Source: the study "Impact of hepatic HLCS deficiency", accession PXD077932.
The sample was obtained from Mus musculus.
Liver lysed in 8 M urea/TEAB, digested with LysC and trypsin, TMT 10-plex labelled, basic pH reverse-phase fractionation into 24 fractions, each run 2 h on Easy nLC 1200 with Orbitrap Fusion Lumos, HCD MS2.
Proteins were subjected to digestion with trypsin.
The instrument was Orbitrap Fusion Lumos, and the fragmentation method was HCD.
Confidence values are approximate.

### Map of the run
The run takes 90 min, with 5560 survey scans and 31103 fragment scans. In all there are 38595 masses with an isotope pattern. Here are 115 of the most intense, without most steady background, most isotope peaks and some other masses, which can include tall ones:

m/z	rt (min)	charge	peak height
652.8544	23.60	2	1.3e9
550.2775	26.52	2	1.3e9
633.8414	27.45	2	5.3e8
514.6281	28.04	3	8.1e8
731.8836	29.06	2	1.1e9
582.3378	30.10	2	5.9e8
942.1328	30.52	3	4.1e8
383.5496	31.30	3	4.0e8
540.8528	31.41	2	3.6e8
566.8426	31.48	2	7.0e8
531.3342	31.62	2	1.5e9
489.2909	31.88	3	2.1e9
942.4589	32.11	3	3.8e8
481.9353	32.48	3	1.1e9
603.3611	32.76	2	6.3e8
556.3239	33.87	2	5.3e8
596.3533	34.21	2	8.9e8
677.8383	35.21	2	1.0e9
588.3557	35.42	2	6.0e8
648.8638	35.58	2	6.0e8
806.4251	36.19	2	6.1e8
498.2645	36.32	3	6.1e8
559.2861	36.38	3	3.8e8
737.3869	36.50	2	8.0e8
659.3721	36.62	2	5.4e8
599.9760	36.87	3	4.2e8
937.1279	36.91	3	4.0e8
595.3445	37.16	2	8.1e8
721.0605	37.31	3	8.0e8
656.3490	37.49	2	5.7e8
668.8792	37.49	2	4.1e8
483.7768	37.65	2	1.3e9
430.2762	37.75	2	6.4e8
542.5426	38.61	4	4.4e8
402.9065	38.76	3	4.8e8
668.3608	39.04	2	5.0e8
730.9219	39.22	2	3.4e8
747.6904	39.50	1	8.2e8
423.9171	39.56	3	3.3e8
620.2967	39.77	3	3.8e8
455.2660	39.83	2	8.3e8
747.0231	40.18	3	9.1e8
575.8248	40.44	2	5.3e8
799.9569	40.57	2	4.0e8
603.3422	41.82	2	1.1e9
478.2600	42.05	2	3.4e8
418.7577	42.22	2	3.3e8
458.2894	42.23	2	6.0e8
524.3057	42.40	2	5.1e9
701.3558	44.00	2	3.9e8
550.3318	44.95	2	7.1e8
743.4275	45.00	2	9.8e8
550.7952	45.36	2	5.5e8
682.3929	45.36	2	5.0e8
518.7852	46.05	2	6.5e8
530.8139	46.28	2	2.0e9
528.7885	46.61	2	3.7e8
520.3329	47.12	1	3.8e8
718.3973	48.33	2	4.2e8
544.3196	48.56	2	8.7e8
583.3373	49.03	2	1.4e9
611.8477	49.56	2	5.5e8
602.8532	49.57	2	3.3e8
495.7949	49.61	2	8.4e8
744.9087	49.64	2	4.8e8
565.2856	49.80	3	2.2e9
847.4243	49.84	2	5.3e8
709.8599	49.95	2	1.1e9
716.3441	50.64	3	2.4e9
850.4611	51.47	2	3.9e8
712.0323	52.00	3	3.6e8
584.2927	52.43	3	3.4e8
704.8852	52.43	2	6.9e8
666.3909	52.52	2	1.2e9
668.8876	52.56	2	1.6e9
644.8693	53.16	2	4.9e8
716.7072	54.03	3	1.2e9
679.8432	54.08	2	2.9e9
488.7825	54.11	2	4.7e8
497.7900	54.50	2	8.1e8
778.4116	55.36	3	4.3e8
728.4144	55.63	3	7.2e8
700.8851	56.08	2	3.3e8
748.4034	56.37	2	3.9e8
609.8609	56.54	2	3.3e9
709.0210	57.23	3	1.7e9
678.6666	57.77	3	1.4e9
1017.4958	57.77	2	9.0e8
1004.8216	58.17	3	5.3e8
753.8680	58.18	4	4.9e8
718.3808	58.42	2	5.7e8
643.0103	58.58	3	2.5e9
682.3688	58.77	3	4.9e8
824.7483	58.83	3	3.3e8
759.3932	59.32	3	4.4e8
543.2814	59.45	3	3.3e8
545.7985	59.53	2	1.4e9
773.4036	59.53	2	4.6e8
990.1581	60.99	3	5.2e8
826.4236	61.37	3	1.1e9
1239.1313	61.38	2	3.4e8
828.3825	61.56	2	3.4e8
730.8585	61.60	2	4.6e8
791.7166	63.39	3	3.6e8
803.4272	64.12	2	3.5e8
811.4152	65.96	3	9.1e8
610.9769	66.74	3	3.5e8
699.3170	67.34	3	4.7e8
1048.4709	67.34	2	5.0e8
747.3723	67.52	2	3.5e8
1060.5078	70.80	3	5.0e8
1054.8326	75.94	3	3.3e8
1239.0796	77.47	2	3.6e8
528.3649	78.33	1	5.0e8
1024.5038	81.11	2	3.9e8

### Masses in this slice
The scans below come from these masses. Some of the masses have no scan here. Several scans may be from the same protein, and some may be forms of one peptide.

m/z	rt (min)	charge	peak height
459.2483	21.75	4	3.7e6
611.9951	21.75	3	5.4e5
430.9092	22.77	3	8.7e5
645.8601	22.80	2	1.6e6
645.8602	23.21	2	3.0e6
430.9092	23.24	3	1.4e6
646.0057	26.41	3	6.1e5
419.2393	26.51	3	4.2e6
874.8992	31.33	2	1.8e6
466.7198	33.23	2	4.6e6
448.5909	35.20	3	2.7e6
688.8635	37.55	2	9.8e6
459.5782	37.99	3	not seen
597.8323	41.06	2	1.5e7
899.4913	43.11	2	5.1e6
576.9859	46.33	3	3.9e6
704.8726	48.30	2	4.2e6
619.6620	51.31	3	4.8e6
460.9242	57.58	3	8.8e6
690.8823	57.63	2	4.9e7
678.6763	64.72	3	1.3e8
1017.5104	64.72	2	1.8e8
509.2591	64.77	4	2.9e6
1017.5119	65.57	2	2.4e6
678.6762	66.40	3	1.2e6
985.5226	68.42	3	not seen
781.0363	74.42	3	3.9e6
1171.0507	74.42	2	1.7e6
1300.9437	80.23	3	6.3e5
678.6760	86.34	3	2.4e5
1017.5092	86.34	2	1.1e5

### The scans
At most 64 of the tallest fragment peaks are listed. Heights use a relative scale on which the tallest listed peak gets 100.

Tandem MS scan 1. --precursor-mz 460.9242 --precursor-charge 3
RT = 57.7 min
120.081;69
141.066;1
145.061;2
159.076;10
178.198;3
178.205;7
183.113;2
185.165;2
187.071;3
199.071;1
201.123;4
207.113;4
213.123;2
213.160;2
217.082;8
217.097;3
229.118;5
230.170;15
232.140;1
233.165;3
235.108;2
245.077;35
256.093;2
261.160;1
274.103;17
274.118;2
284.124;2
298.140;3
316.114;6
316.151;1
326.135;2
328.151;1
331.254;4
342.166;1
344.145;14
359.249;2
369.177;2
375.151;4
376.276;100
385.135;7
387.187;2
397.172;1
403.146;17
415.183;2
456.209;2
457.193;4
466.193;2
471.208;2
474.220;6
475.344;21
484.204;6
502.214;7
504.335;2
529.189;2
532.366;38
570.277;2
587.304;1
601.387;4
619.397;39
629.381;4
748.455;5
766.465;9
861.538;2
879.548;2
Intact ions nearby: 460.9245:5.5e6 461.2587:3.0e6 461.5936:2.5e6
Peptide candidates:
1. SADEVLFSGVK[TMT6plex] | confident
Fragment annotation: {"imm(F)": 120.081, "b2-18": 141.066, "int SG": 145.061, "b2": 159.076, "int VL-28": 185.165, "int AD": 187.071, "int EV-28": 201.123, "int FS-28": 207.113, "int VL": 213.160, "int DE-28": 217.082, "int FS-18": 217.097, "int EV": 229.118, "tag ion": 230.170, "int LF-28": 233.165, "int FS": 235.108, "int DE": 245.077, "b3-18": 256.093, "int LF": 261.160, "b3": 274.103, "int ADE": 316.114, "int DEV-18": 326.135, "int DEV": 344.145, "y1-17": 359.249, "a4": 375.151, "y1": 376.276, "b4-18": 385.135, "b4": 403.146, "int ADEV": 415.183, "a5": 474.220, "y2": 475.344, "b5-18": 484.204, "b5": 502.214, "y3": 532.366, "y4-18": 601.387, "y4": 619.397, "y5-18": 748.455, "y5": 766.465, "y6-18": 861.538, "y6": 879.548}

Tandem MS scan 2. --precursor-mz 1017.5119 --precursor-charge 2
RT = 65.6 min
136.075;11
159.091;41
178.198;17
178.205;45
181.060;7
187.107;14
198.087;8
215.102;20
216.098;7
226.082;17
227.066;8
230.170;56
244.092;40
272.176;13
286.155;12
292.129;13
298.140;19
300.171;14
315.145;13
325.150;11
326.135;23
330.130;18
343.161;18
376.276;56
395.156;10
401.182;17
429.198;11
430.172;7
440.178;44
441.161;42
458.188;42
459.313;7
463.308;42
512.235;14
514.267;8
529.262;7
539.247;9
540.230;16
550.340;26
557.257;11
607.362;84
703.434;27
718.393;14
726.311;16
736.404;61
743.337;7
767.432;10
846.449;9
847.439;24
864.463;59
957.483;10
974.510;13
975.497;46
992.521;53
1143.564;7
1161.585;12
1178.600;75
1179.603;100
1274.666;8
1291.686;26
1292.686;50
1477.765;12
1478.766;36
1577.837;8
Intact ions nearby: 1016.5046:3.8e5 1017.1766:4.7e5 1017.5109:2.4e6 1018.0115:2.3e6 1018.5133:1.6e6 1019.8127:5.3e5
Peptide candidates:
1. QDVDVWLWQQEGSSK[TMT6plex] | confident
Fragment annotation: {"imm(W)": 159.091, "int DV-28": 187.107, "int DV": 215.102, "a2": 216.098, "b2-18": 226.082, "b2-17": 227.066, "tag ion": 230.170, "b2": 244.092, "int WL-28": 272.176, "int VW": 286.155, "int WL": 300.171, "int WQ": 315.145, "b3-18": 325.150, "b3-17": 326.135, "int DVD": 330.130, "b3": 343.161, "y1": 376.276, "int DVW": 401.182, "int DVDV": 429.198, "b4-18": 440.178, "b4-17": 441.161, "b4": 458.188, "y2": 463.308, "int DVWL": 514.267, "a5": 529.262, "b5-18": 539.247, "b5-17": 540.230, "y3": 550.340, "b5": 557.257, "y4": 607.362, "y5-18": 718.393, "b6-17": 726.311, "y5": 736.404, "b6": 743.337, "y6-17": 847.439, "y6": 864.463, "y7-18": 974.510, "y7-17": 975.497, "y7": 992.521, "y8-17": 1161.585, "y8": 1178.600, "y8 isotope": 1179.603, "y9-17": 1274.666, "y9": 1291.686, "y10": 1477.765}

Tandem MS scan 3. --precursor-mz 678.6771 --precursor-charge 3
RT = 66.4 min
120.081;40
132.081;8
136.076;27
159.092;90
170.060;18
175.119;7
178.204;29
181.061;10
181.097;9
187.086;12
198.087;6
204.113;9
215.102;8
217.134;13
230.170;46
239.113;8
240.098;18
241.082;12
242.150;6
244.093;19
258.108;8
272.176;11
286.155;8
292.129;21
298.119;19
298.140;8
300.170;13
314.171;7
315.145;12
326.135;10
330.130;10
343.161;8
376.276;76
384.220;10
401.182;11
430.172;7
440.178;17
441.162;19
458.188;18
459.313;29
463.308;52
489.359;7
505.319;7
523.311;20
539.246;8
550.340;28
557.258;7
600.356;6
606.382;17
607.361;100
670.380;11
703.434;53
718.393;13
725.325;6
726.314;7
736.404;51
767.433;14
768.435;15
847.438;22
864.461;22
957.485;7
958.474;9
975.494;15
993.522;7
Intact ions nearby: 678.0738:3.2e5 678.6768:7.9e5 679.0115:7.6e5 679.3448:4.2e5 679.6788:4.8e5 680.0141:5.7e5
The same neutral mass as scan 2, at another charge. The peaks in common include that scan's b4, b5, y1, y2, y3, y4, y5 and y6.
Peptide candidates:
1. QDVDVWLWQQEGSSK[TMT6plex] | confident
Fragment annotation: {"imm(W)": 159.092, "int DV": 215.102, "tag ion": 230.170, "int QE-18": 240.098, "b2": 244.093, "int QE": 258.108, "int WL-28": 272.176, "int VW": 286.155, "int WL": 300.170, "int VDV": 314.171, "int WQ": 315.145, "b3-17": 326.135, "int DVD": 330.130, "b3": 343.161, "y1": 376.276, "int DVW": 401.182, "b4-18": 440.178, "b4-17": 441.162, "b4": 458.188, "y2": 463.308, "b5-18": 539.246, "y3": 550.340, "b5": 557.258, "y4": 607.361, "y5-18": 718.393, "b6-18": 725.325, "b6-17": 726.314, "y5": 736.404, "y6-17": 847.438, "y6": 864.461, "y7-17": 975.494}

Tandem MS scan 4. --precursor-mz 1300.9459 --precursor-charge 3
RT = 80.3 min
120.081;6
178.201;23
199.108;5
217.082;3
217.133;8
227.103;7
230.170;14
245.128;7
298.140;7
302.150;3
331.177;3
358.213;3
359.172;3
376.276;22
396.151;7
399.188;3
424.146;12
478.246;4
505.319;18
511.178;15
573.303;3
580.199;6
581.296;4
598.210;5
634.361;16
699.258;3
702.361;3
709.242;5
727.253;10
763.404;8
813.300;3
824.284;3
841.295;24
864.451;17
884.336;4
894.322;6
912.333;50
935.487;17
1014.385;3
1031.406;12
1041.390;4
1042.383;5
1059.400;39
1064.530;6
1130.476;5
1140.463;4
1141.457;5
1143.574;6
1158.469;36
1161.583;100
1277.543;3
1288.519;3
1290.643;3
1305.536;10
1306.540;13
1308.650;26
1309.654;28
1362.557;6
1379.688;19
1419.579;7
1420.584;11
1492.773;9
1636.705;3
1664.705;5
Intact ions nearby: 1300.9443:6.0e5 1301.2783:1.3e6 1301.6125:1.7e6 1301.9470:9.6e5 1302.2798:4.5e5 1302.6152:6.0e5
Peptide candidates: no reliable match

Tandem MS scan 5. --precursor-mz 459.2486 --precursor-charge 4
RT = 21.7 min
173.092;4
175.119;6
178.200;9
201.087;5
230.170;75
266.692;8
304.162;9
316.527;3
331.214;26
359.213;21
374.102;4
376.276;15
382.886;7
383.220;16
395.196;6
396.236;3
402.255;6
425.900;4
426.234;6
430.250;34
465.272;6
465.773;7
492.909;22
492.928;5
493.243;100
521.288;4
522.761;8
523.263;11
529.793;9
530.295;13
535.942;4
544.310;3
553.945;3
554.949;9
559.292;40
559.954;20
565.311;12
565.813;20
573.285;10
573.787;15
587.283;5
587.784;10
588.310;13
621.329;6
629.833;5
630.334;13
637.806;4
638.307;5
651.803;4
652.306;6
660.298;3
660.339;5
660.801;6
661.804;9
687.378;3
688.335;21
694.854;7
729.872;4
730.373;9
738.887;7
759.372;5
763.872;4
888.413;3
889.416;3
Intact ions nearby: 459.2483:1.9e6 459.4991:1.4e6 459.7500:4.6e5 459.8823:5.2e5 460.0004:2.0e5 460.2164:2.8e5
Peptide candidates:
1. [TMT6plex]-EAEEAEREERK[TMT6plex] | confident
Fragment annotation: {"tag ion": 230.170, "y2^2+": 266.692, "y3^2+": 331.214, "b1": 359.213, "y1": 376.276, "y7^3+": 382.886, "a2": 402.255, "y8^3+": 425.900, "b2": 430.250, "y5-17^2+": 465.272, "y5-17^2+ isotope": 465.773, "b7^2+": 522.761, "y6-17^2+": 529.793, "b3": 559.292, "y7-17^2+": 565.311, "b8^2+": 587.283, "y8-17^2+": 629.833, "b9^2+": 651.803, "a4": 660.339, "b4": 688.335, "y10-17^2+": 729.872, "b5": 759.372, "b6": 888.413, "b6 isotope": 889.416}

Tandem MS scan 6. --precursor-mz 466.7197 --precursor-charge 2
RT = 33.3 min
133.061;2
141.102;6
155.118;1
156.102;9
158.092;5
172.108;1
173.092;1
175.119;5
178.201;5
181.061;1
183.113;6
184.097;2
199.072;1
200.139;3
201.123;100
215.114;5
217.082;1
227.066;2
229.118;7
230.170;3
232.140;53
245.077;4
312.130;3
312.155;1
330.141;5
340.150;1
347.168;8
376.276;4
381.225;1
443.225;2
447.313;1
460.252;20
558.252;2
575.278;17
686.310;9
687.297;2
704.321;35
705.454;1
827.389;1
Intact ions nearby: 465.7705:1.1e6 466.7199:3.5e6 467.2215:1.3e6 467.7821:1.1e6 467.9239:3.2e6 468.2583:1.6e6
Peptide candidates:
1. DIEDLDGR | confident
Fragment annotation: {"y1-17": 158.092, "y1": 175.119, "a2": 201.123, "y2-17": 215.114, "int ED-28": 217.082, "int ED-18": 227.066, "b2": 229.118, "y2": 232.140, "int ED": 245.077, "y3-17": 330.141, "b3-18": 340.150, "y3": 347.168, "y4-17": 443.225, "y4": 460.252, "y5-17": 558.252, "y5": 575.278, "y6-18": 686.310, "y6-17": 687.297, "y6": 704.321}

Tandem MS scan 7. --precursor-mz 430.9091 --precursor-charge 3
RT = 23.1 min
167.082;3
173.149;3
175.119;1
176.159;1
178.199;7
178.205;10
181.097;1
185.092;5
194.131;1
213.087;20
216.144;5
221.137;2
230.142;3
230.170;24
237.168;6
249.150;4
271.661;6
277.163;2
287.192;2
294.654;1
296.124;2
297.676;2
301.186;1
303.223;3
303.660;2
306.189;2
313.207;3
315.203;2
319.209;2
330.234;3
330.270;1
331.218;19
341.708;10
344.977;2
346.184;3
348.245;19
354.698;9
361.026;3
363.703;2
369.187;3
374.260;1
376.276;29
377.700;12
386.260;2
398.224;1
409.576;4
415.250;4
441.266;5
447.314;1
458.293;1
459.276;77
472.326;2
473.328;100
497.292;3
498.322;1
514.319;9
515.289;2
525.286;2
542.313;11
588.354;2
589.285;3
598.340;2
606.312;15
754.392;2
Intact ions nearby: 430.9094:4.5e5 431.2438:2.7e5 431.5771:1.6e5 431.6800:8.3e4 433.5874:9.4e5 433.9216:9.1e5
Peptide candidates:
1. [TMT6plex]-TQM[Oxidation]PDPK[TMT6plex] | confident
Fragment annotation: {"int PD-28": 185.092, "int PD": 213.087, "tag ion": 230.170, "y2^2+": 237.168, "a1": 303.223, "b1": 331.218, "y1": 376.276, "p-64^3+": 409.576, "b2-18": 441.266, "b2": 459.276, "y2": 473.328, "b3-64": 542.313, "y3": 588.354, "b3-17": 589.285, "b3": 606.312, "b5-64": 754.392}

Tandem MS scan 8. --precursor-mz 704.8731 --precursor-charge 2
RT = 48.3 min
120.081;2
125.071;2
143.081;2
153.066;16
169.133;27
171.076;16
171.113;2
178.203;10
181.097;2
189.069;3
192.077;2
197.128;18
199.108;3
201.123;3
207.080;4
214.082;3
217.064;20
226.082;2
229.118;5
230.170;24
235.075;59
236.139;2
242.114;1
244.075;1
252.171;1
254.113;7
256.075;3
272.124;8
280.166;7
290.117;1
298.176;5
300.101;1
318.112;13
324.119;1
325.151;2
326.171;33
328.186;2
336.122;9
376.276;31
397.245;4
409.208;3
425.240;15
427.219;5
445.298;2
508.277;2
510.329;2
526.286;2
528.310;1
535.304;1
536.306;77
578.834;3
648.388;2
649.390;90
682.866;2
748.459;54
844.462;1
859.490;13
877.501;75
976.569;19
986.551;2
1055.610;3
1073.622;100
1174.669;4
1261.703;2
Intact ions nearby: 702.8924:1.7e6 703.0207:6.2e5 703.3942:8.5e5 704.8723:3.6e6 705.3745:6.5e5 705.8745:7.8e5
Peptide candidates:
1. M[Oxidation]STPVEVLC[Carbamidomethyl]K[TMT6plex] | confident
Fragment annotation: {"int PV-28": 169.133, "b2-64": 171.076, "int TP-28": 171.113, "int TP-18": 181.097, "int PV": 197.128, "int TP": 199.108, "int VE-28": 201.123, "a2": 207.080, "b2-18": 217.064, "int VE": 229.118, "tag ion": 230.170, "b2": 235.075, "b3-64": 272.124, "int TPV-18": 280.166, "int TPV": 298.176, "b3-18": 318.112, "int PVE": 326.171, "int VEV": 328.186, "b3": 336.122, "y1": 376.276, "int PVEV": 425.240, "int TPVE": 427.219, "y7-18^2+": 528.310, "y2": 536.306, "y8-18^2+": 578.834, "y3": 649.390, "y4": 748.459, "y5-18": 859.490, "y5": 877.501, "y6": 976.569, "y7-18": 1055.610, "y7": 1073.622, "y8": 1174.669, "y9": 1261.703}

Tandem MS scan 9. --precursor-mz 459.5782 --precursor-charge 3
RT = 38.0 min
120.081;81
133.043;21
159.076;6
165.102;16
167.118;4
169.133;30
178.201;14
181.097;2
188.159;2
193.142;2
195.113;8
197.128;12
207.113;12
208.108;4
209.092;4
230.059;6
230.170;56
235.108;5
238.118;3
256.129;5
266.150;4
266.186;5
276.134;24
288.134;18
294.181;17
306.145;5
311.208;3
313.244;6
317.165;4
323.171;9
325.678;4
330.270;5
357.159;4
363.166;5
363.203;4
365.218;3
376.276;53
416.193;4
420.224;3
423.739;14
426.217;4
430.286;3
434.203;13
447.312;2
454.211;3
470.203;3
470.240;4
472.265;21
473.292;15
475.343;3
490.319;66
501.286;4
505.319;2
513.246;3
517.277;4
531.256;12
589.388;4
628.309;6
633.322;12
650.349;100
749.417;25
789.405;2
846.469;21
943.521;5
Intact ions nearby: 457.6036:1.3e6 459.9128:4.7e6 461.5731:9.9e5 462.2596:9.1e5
Peptide candidates:
1. ASFQPPVC[Carbamidomethyl]NK[TMT6plex] | confident
Fragment annotation: {"imm(F)": 120.081, "imm(C(cam))": 133.043, "b2": 159.076, "int PP-28": 167.118, "int PV-28": 169.133, "int PP": 195.113, "int PV": 197.128, "int SF-28": 207.113, "tag ion": 230.170, "int SF": 235.108, "int FQ": 276.134, "b3-18": 288.134, "int PPV": 294.181, "b3": 306.145, "y3-17^2+": 317.165, "int QPP": 323.171, "y3^2+": 325.678, "int PVC[Carbamidomethyl]": 357.159, "int SFQ": 363.166, "y1": 376.276, "b4-18": 416.193, "y5^2+": 423.739, "b4": 434.203, "int PPVC[Carbamidomethyl]": 454.211, "int FQPP": 470.240, "y6^2+": 472.265, "y2-17": 473.292, "y2": 490.319, "b5-18": 513.246, "b5": 531.256, "b6": 628.309, "y3-17": 633.322, "y3": 650.349, "y4": 749.417, "y5": 846.469, "y6": 943.521}

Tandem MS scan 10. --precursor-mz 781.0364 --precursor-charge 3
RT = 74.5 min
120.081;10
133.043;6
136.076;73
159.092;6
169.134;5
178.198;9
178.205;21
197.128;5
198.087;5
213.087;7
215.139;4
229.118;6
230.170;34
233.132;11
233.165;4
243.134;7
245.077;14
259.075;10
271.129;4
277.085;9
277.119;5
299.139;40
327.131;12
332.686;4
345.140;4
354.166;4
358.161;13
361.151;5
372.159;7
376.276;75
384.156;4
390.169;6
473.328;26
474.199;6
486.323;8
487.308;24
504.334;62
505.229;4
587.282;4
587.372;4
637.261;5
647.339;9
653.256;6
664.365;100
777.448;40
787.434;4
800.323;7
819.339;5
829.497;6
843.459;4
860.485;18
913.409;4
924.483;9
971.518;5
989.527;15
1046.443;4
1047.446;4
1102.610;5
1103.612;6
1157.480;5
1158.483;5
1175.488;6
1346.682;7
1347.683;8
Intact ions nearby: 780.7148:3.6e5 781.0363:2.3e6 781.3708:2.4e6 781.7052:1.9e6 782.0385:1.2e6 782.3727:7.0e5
Peptide candidates:
1. YYGGTEFIDELEM[Oxidation]LC[Carbamidomethyl]QK[TMT6plex] | confident
Fragment annotation: {"imm(F)": 120.081, "imm(C(cam))": 133.043, "imm(Y)": 136.076, "int EL-28": 215.139, "int ID": 229.118, "tag ion": 230.170, "int EL": 243.134, "int DE": 245.077, "int EM[Oxidation]-18": 259.075, "int EM[Oxidation]": 277.085, "int EF": 277.119, "a2": 299.139, "b2": 327.131, "y3^2+": 332.686, "int GGTE": 345.140, "int IDE": 358.161, "int LEM[Oxidation]-18": 372.159, "y1": 376.276, "b3": 384.156, "int LEM[Oxidation]": 390.169, "y2-18": 486.323, "y2-17": 487.308, "y2": 504.334, "int EFID": 505.229, "y3-17": 647.339, "b6-18": 653.256, "y3": 664.365, "y4": 777.448, "b7-18": 800.323, "y5-64": 860.485, "b8-18": 913.409, "y5": 924.483, "y6-64": 989.527, "b9": 1046.443, "b9 isotope": 1047.446, "y7-64": 1102.610, "y7-64 isotope": 1103.612, "b10-18": 1157.480, "b10-18 isotope": 1158.483, "b10": 1175.488, "y9-64": 1346.682, "y9-64 isotope": 1347.683}

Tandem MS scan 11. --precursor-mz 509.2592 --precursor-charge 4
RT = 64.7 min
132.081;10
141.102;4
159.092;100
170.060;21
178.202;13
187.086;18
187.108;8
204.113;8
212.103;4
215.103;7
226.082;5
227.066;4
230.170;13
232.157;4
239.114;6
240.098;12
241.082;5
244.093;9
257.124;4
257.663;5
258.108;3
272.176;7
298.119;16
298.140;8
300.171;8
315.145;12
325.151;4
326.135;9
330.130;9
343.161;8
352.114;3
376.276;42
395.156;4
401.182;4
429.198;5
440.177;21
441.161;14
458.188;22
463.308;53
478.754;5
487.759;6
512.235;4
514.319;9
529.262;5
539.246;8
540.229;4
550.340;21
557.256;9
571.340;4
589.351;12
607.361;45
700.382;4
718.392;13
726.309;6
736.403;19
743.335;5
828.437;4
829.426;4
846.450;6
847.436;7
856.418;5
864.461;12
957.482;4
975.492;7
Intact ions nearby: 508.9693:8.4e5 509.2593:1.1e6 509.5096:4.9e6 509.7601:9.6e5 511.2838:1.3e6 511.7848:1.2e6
Same neutral mass as scan 2, in a different charge state. Shared peaks include that scan's b5, b6, y1, y2, y3, y4, y5 and y6.
Peptide candidates:
1. QDVDVWLWQQEGSSK[TMT6plex] | confident
Fragment annotation: {"imm(W)": 159.092, "int DV-28": 187.108, "int DV": 215.103, "b2-18": 226.082, "b2-17": 227.066, "tag ion": 230.170, "y2^2+": 232.157, "int QE-18": 240.098, "b2": 244.093, "int QQ": 257.124, "int QE": 258.108, "int WL-28": 272.176, "int WL": 300.171, "int WQ": 315.145, "b3-18": 325.151, "b3-17": 326.135, "int DVD": 330.130, "b3": 343.161, "y1": 376.276, "int DVW": 401.182, "int DVDV": 429.198, "b4-18": 440.177, "b4-17": 441.161, "b4": 458.188, "y2": 463.308, "y7-18^2+": 487.759, "a5": 529.262, "b5-18": 539.246, "b5-17": 540.229, "y3": 550.340, "b5": 557.256, "y4-18": 589.351, "y4": 607.361, "y5-18": 718.392, "b6-17": 726.309, "y5": 736.403, "b6": 743.335, "y6-17": 847.436, "b7": 856.418, "y6": 864.461, "y7-17": 975.492}

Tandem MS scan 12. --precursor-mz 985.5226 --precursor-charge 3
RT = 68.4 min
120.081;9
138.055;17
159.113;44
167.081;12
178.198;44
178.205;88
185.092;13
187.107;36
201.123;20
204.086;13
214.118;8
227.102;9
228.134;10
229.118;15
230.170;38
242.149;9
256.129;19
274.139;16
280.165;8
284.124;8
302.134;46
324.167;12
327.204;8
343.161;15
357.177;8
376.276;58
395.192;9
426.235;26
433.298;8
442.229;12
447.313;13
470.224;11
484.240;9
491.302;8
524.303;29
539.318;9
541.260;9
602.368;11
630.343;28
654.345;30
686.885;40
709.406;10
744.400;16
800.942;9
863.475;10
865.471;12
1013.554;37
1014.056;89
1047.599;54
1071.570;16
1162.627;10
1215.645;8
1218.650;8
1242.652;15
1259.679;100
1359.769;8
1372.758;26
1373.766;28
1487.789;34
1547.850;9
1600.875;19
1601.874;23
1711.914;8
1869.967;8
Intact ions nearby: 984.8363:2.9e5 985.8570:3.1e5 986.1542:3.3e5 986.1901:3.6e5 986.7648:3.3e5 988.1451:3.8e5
Peptide candidates:
1. SVSVDLNVDPSLQIDIPDALSERDK[TMT6plex] | confident
Fragment annotation: {"a2": 159.113, "int PS-18": 167.081, "int PS": 185.092, "b2": 187.107, "int SL": 201.123, "int NV": 214.118, "int LN": 228.134, "int DL": 229.118, "tag ion": 230.170, "int LQ": 242.149, "b3-18": 256.129, "b3": 274.139, "int PDA": 284.124, "int SVD": 302.134, "int LNV": 327.204, "int DLN": 343.161, "int QID": 357.177, "y1": 376.276, "int PSLQ": 426.235, "int VDLN": 442.229, "b5-18": 470.224, "int PDALS": 484.240, "y2": 491.302, "y7^2+": 524.303, "int PSLQI": 539.318, "y9^2+": 630.343, "int PSLQID": 654.345, "y10^2+": 686.885, "y11^2+": 744.400, "y12^2+": 800.942, "y5": 863.475, "y16^2+": 1013.554, "y7": 1047.599, "y8": 1162.627, "y9-17": 1242.652, "y9": 1259.679, "y10": 1372.758, "y10 isotope": 1373.766, "y11": 1487.789, "y12": 1600.875, "y12 isotope": 1601.874, "y13-17": 1711.914}

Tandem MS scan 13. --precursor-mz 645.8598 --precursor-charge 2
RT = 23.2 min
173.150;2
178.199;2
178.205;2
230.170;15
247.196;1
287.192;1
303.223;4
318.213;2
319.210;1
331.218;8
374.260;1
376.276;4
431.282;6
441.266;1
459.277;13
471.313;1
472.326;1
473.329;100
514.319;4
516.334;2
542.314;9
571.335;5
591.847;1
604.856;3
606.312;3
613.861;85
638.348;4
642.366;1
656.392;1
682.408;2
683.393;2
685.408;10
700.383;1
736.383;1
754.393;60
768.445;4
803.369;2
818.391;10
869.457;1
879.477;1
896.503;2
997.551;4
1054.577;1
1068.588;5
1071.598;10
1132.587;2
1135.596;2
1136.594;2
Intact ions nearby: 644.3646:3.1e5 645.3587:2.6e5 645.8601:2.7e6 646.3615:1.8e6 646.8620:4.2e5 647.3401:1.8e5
The same neutral mass as scan 7, at another charge and at about the same time. Shared peaks include scan 7's b1, b2, b3, y1 and y2.
Peptide candidates:
1. [TMT6plex]-TQM[Oxidation]PDPK[TMT6plex] | confident
Fragment annotation: {"tag ion": 230.170, "a1": 303.223, "b1": 331.218, "y1": 376.276, "a2": 431.282, "b2-18": 441.266, "b2": 459.277, "y2": 473.329, "b3-64": 542.314, "y3-17": 571.335, "b3": 606.312, "p-64^2+": 613.861, "y4": 685.408, "b5-64": 754.393, "y5-64": 768.445, "b5": 818.391, "y6-64": 896.503}

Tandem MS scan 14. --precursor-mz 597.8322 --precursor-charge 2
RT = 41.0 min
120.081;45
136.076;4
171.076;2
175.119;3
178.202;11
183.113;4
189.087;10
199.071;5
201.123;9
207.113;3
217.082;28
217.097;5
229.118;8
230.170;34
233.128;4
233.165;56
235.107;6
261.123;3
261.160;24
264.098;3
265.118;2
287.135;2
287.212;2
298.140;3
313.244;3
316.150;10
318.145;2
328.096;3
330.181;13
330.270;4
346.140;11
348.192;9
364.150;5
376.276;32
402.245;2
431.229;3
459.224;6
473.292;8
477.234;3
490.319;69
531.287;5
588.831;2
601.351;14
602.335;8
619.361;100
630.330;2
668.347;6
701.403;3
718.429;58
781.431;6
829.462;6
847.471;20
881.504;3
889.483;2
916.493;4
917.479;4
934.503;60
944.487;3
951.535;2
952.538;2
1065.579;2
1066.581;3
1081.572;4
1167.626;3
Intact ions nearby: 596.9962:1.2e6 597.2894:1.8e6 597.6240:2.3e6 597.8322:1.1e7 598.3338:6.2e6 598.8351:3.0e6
Peptide candidates:
1. LFSEVENK[TMT6plex] | confident
Fragment annotation: {"imm(F)": 120.081, "int SE-28": 189.087, "int SE-18": 199.071, "int EV-28": 201.123, "int FS-28": 207.113, "int SE": 217.082, "int FS-18": 217.097, "int EV": 229.118, "tag ion": 230.170, "a2": 233.165, "int FS": 235.107, "b2": 261.160, "int SEV-18": 298.140, "int SEV": 316.150, "b3-18": 330.181, "int FSE-18": 346.140, "b3": 348.192, "int FSE": 364.150, "y1": 376.276, "b4-18": 459.224, "y2-17": 473.292, "b4": 477.234, "y2": 490.319, "p-18^2+": 588.831, "y3-18": 601.351, "y3-17": 602.335, "y3": 619.361, "y4-17": 701.403, "y4": 718.429, "y5-18": 829.462, "y5": 847.471, "y6-18": 916.493, "y6-17": 917.479, "y6": 934.503, "y7": 1081.572}

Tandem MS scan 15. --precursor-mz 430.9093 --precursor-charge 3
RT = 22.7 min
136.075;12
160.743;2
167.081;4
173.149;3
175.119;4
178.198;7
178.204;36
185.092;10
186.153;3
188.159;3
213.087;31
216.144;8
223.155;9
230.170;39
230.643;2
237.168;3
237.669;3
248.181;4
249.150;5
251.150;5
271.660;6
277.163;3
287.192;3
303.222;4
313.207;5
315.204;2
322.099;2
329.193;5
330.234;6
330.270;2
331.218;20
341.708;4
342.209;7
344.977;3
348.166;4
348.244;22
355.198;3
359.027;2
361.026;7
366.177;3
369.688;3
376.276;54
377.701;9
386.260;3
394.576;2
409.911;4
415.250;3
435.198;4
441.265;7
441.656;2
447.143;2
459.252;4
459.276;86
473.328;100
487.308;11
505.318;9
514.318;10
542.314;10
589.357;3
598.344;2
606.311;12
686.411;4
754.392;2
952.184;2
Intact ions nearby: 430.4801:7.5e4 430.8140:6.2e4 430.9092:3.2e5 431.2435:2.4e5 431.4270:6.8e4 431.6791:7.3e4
Same precursor as scan 7 and at about the same time. Recurring here: that scan's b1, b2, b3, y1, y2 and y2^2+.
Peptide candidates:
1. [TMT6plex]-TQM[Oxidation]PDPK[TMT6plex] | fairly confident
Fragment annotation: {"int PD-28": 185.092, "int PD": 213.087, "tag ion": 230.170, "y2^2+": 237.168, "a1": 303.222, "b1": 331.218, "y1": 376.276, "b2-18": 441.265, "b2": 459.276, "y2": 473.328, "b3-64": 542.314, "b3": 606.311, "b5-64": 754.392}

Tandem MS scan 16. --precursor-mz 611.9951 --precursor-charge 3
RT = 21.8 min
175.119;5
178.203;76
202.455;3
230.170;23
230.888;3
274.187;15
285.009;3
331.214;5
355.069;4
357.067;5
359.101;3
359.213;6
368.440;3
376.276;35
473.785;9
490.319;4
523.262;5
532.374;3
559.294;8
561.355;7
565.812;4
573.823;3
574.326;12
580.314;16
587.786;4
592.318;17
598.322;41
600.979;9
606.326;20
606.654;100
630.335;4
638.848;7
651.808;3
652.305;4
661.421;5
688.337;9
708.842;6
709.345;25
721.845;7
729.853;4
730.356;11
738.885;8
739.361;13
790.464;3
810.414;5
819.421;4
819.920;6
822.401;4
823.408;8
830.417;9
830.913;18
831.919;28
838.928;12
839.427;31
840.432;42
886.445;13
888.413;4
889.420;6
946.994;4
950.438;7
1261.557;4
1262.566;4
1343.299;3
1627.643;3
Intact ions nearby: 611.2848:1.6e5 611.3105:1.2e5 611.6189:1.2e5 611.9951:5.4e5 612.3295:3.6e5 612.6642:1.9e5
Same neutral mass as scan 5, in a different charge state and at about the same time. The peaks in common include that scan's b1, b3, b4, b6, b9^2+, y1 and y3^2+.
Peptide candidates:
1. [TMT6plex]-EAEEAEREERK[TMT6plex] | confident
Fragment annotation: {"tag ion": 230.170, "y3^2+": 331.214, "b1": 359.213, "y1": 376.276, "y5^2+": 473.785, "y2": 532.374, "b3": 559.294, "y7^2+": 573.823, "p-17^3+": 606.326, "b9^2+": 651.808, "b9^2+ isotope": 652.305, "y3": 661.421, "b4": 688.337, "b10^2+": 729.853, "y4": 790.464, "b6": 888.413}

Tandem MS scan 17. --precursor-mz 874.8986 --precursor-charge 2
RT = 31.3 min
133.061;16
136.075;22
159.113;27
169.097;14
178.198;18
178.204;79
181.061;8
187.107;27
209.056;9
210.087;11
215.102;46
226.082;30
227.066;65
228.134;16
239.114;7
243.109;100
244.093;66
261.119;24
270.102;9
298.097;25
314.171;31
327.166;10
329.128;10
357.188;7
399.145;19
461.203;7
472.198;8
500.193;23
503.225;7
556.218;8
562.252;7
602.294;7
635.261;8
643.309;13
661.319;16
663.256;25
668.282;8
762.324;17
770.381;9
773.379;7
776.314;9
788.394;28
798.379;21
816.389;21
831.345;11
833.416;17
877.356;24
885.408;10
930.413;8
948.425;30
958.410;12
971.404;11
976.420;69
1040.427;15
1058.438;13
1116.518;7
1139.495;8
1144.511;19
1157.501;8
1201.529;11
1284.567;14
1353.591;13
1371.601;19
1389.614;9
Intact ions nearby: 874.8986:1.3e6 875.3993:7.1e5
Peptide candidates: unknown

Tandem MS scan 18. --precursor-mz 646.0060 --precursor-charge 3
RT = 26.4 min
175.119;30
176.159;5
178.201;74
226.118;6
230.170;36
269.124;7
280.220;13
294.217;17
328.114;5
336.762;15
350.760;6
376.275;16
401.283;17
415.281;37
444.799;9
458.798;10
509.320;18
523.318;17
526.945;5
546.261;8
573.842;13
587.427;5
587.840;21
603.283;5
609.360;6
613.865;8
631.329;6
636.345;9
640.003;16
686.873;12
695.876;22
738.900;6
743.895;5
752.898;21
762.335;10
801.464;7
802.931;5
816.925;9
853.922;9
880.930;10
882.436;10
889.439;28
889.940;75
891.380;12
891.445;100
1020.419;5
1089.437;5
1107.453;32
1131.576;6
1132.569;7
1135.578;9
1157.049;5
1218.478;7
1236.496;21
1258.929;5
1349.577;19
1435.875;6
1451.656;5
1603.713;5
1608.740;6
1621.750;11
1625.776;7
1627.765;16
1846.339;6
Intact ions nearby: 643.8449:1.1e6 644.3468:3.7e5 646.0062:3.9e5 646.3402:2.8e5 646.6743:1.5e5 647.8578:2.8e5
Peptide candidates:
1. [TMT6plex]-K[TMT6plex]IESEEDTNQER | confident
Fragment annotation: {"y1": 175.119, "tag ion": 230.170, "b1^2+": 294.217, "b2^2+": 350.760, "b3^2+": 415.281, "b4^2+": 458.798, "b5^2+": 523.318, "y4": 546.261, "b1": 587.427, "b6^2+": 587.840, "b7-18^2+": 636.345, "p-18^3+": 640.003, "b8-18^2+": 686.873, "b8^2+": 695.876, "b9-18^2+": 743.895, "b9^2+": 752.898, "y6": 762.335, "b10^2+": 816.925, "y7": 891.380, "y8": 1020.419, "y9-18": 1089.437, "y9": 1107.453, "y10-18": 1218.478, "y10": 1236.496, "y11": 1349.577}

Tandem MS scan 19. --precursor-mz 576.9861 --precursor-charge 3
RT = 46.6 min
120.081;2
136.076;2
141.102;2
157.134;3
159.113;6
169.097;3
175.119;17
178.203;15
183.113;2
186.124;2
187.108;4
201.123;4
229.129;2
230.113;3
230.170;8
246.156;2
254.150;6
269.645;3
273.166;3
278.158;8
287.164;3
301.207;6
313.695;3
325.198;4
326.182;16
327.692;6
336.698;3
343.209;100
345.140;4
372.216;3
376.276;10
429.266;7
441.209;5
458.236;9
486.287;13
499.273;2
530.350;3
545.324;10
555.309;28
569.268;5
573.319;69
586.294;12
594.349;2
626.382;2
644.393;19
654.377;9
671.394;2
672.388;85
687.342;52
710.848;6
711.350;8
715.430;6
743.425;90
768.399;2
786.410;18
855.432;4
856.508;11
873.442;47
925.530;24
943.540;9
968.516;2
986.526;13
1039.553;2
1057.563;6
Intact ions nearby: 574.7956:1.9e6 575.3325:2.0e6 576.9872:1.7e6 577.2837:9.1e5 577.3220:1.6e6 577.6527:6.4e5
Peptide candidates:
1. [TMT6plex]-AQGSVALSVTQDPAR | confident
Fragment annotation: {"int PA-28": 141.102, "int SV-28": 159.113, "int PA": 169.097, "y1": 175.119, "int LS-18": 183.113, "int SV": 187.108, "int LS": 201.123, "y2-17": 229.129, "int TQ": 230.113, "tag ion": 230.170, "y2": 246.156, "b1": 301.207, "y3-18": 325.198, "y3-17": 326.182, "y3": 343.209, "int TQD": 345.140, "b2": 429.266, "y4-17": 441.209, "y4": 458.236, "b3": 486.287, "a4": 545.324, "b4-18": 555.309, "y5-17": 569.268, "b4": 573.319, "y5": 586.294, "a5": 644.393, "b5-18": 654.377, "b5": 672.388, "y6": 687.342, "a6": 715.430, "b6": 743.425, "y7-18": 768.399, "y7": 786.410, "y8-18": 855.432, "b7": 856.508, "y8": 873.442, "b8-18": 925.530, "b8": 943.540, "y9-18": 968.516, "y9": 986.526, "y10-18": 1039.553, "y10": 1057.563}

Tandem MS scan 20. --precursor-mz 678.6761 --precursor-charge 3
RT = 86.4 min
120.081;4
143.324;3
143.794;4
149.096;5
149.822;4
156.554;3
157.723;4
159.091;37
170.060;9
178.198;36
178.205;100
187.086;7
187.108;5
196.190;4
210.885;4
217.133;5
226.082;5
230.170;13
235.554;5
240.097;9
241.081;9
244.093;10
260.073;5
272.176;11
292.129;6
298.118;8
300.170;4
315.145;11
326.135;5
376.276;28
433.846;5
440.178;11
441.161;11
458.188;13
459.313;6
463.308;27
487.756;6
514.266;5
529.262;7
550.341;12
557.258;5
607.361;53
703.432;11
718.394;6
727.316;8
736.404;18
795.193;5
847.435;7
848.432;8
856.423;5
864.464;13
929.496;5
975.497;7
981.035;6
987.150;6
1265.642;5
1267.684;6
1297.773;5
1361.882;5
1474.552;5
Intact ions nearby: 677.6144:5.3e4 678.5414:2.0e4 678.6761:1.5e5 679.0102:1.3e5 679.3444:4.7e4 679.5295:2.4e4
The same neutral mass as scan 11, at another charge, but 22 min later. Shared peaks include scan 11's b5, b7, y1, y2, y3, y4, y5 and y6.
Peptide candidates:
1. QDVDVWLWQQEGSSK[TMT6plex] | confident
Fragment annotation: {"imm(W)": 159.091, "b2-18": 226.082, "tag ion": 230.170, "b2": 244.093, "int WL-28": 272.176, "int WL": 300.170, "int WQ": 315.145, "b3-17": 326.135, "y1": 376.276, "b4-18": 440.178, "b4-17": 441.161, "b4": 458.188, "y2": 463.308, "y7-18^2+": 487.756, "int DVWL": 514.266, "a5": 529.262, "y3": 550.341, "b5": 557.258, "y4": 607.361, "y5-18": 718.394, "y5": 736.404, "y6-17": 847.435, "b7": 856.423, "y6": 864.464, "y7-17": 975.497}

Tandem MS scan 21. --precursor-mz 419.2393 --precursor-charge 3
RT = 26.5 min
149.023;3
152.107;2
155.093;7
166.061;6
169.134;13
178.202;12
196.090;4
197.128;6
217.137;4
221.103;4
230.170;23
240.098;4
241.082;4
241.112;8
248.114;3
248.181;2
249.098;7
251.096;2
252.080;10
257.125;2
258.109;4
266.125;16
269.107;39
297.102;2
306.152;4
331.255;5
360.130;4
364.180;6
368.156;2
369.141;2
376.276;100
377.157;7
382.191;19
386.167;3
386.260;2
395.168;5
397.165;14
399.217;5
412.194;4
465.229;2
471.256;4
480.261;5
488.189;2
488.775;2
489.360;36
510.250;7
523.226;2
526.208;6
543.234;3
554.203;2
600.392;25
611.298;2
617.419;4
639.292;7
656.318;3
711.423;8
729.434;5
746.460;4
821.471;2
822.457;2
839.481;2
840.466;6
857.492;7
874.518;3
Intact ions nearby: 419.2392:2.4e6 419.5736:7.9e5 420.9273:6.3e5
Peptide candidates:
1. LMHQEQLK[TMT6plex] | confident
Fragment annotation: {"a2": 217.137, "tag ion": 230.170, "int QE-18": 240.098, "int MH-28": 241.112, "int QE": 258.109, "int HQ": 266.125, "int MH": 269.107, "b3-18": 364.180, "int QEQ-18": 368.156, "y1": 376.276, "int HQE-18": 377.157, "b3": 382.191, "int QEQ": 386.167, "int HQE": 395.168, "int MHQ": 397.165, "y2": 489.360, "b4": 510.250, "int HQEQ": 523.226, "int MHQE": 526.208, "y3-17": 600.392, "a5": 611.298, "y3": 617.419, "b5": 639.292, "y4-17": 729.434, "y4": 746.460, "y5-17": 857.492, "y5": 874.518}

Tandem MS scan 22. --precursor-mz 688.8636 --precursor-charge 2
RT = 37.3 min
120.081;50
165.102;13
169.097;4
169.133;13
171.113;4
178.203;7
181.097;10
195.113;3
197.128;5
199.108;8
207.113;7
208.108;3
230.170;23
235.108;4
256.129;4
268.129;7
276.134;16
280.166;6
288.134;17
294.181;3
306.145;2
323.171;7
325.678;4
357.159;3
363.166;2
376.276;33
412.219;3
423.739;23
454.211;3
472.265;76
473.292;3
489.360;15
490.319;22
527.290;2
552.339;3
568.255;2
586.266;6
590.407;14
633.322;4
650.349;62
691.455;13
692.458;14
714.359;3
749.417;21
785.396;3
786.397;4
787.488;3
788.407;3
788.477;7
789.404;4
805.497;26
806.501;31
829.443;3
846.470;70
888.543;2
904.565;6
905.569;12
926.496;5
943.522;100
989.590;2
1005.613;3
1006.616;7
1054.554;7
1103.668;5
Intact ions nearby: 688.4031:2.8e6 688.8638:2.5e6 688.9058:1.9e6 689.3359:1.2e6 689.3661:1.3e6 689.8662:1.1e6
Same neutral mass as scan 9, at another charge. Recurring here: that scan's y1, y2, y3, y4, y5, y5^2+, y6 and y6^2+.
Peptide candidates:
1. ASFQPPVC[Carbamidomethyl]NK[TMT6plex] | confident
Fragment annotation: {"imm(F)": 120.081, "int PV-28": 169.133, "int PP": 195.113, "int PV": 197.128, "int SF-28": 207.113, "tag ion": 230.170, "int SF": 235.108, "int FQ": 276.134, "b3-18": 288.134, "int PPV": 294.181, "b3": 306.145, "int QPP": 323.171, "int PVC[Carbamidomethyl]": 357.159, "int SFQ": 363.166, "y1": 376.276, "y5^2+": 423.739, "int PPVC[Carbamidomethyl]": 454.211, "y6^2+": 472.265, "y2-17": 473.292, "y2": 490.319, "int PPVC[Carbamidomethyl]N": 568.255, "y3-17": 633.322, "y3": 650.349, "y4": 749.417, "y5-17": 829.443, "y5": 846.470, "y6-17": 926.496, "y6": 943.522, "y7-17": 1054.554}

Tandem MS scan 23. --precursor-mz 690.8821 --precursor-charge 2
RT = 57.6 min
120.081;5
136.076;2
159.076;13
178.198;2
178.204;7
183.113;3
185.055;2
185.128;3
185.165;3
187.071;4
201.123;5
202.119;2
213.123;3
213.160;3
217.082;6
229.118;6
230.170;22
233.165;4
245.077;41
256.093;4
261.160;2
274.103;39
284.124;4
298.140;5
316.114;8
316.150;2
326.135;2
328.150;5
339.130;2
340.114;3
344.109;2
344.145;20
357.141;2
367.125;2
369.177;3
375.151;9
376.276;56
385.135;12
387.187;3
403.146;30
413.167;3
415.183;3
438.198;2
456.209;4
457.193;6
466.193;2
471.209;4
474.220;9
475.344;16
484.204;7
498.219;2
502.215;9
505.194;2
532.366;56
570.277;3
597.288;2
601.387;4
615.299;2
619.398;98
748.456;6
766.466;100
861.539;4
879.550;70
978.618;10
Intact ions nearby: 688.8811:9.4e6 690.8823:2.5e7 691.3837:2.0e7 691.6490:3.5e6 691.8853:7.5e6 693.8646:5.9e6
Same neutral mass as scan 1, at another charge and at about the same time. Recurring here: scan 1's b4, b5, y1, y2, y3, y4, y5 and y6.
Peptide candidates:
1. SADEVLFSGVK[TMT6plex] | confident
Fragment annotation: {"imm(F)": 120.081, "b2": 159.076, "int VL-28": 185.165, "int AD": 187.071, "int EV-28": 201.123, "int VL": 213.160, "int DE-28": 217.082, "int EV": 229.118, "tag ion": 230.170, "int LF-28": 233.165, "int DE": 245.077, "b3-18": 256.093, "int LF": 261.160, "b3": 274.103, "int ADE": 316.114, "int DEV-18": 326.135, "int DEV": 344.145, "a4": 375.151, "y1": 376.276, "b4-18": 385.135, "b4": 403.146, "int ADEV": 415.183, "a5": 474.220, "y2": 475.344, "b5-18": 484.204, "b5": 502.215, "y3": 532.366, "b6-18": 597.288, "y4-18": 601.387, "b6": 615.299, "y4": 619.398, "y5-18": 748.456, "y5": 766.466, "y6-18": 861.539, "y6": 879.550, "y7": 978.618}

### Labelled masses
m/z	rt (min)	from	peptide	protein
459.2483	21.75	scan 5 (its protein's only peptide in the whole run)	[TMT6plex]-EAEEAEREERK[TMT6plex]	Ddrgk1 (rests on one peptide)
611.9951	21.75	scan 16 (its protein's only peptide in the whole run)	[TMT6plex]-EAEEAEREERK[TMT6plex]	Ddrgk1 (rests on one peptide)
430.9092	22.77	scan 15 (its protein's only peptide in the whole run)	[TMT6plex]-TQM[Oxidation]PDPK[TMT6plex]	Znf706 (rests on one peptide)
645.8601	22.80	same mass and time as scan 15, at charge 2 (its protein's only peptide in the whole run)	[TMT6plex]-TQM[Oxidation]PDPK[TMT6plex]	Znf706 (rests on one peptide)
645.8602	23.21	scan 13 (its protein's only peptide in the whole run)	[TMT6plex]-TQM[Oxidation]PDPK[TMT6plex]	Znf706 (rests on one peptide)
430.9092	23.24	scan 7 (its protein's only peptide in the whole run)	[TMT6plex]-TQM[Oxidation]PDPK[TMT6plex]	Znf706 (rests on one peptide)
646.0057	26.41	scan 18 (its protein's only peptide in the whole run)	[TMT6plex]-K[TMT6plex]IESEEDTNQER	Golph3l (rests on one peptide)
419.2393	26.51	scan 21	LMHQEQLK[TMT6plex]	Haao
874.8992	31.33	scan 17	no label	-
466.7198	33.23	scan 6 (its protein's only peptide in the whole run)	DIEDLDGR	Cmah (rests on one peptide)
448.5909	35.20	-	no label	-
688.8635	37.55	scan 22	ASFQPPVC[Carbamidomethyl]NK[TMT6plex]	Haao
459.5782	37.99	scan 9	ASFQPPVC[Carbamidomethyl]NK[TMT6plex]	Haao
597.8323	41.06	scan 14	LFSEVENK[TMT6plex]	Ide
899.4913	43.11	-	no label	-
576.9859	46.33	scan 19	[TMT6plex]-AQGSVALSVTQDPAR	Haao
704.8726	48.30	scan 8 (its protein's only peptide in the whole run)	M[Oxidation]STPVEVLC[Carbamidomethyl]K[TMT6plex]	Csnk1a1 (rests on one peptide)
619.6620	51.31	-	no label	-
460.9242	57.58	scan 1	SADEVLFSGVK[TMT6plex]	Snx5
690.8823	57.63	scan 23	SADEVLFSGVK[TMT6plex]	Snx5
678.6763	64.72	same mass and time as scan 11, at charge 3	QDVDVWLWQQEGSSK[TMT6plex]	Haao
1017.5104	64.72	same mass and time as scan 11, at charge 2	QDVDVWLWQQEGSSK[TMT6plex]	Haao
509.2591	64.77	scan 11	QDVDVWLWQQEGSSK[TMT6plex]	Haao
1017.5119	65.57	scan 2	QDVDVWLWQQEGSSK[TMT6plex]	Haao
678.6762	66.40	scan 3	QDVDVWLWQQEGSSK[TMT6plex]	Haao
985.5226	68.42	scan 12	SVSVDLNVDPSLQIDIPDALSERDK[TMT6plex]	Snx5
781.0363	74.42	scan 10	YYGGTEFIDELEM[Oxidation]LC[Carbamidomethyl]QK[TMT6plex]	Shmt1
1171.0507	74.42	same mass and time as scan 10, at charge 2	YYGGTEFIDELEM[Oxidation]LC[Carbamidomethyl]QK[TMT6plex]	Shmt1
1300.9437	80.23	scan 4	no label	-
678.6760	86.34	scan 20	QDVDVWLWQQEGSSK[TMT6plex]	Haao
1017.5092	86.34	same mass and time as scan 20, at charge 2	QDVDVWLWQQEGSSK[TMT6plex]	Haao

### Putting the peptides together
- Scans 1, 12 and 23: 2 peptides of Sorting nexin-5 (Snx5, Q9D8U8). These scans cover residues 20-44 and 193-203 of its 404 residues.
- Scans 2, 3, 9, 11, 19, 20, 21 and 22: 4 peptides of 3-hydroxyanthranilate 3,4-dioxygenase (Haao, Q78JT3). These scans cover residues 16-33, 224-238 and 267-281 of its 286 residues.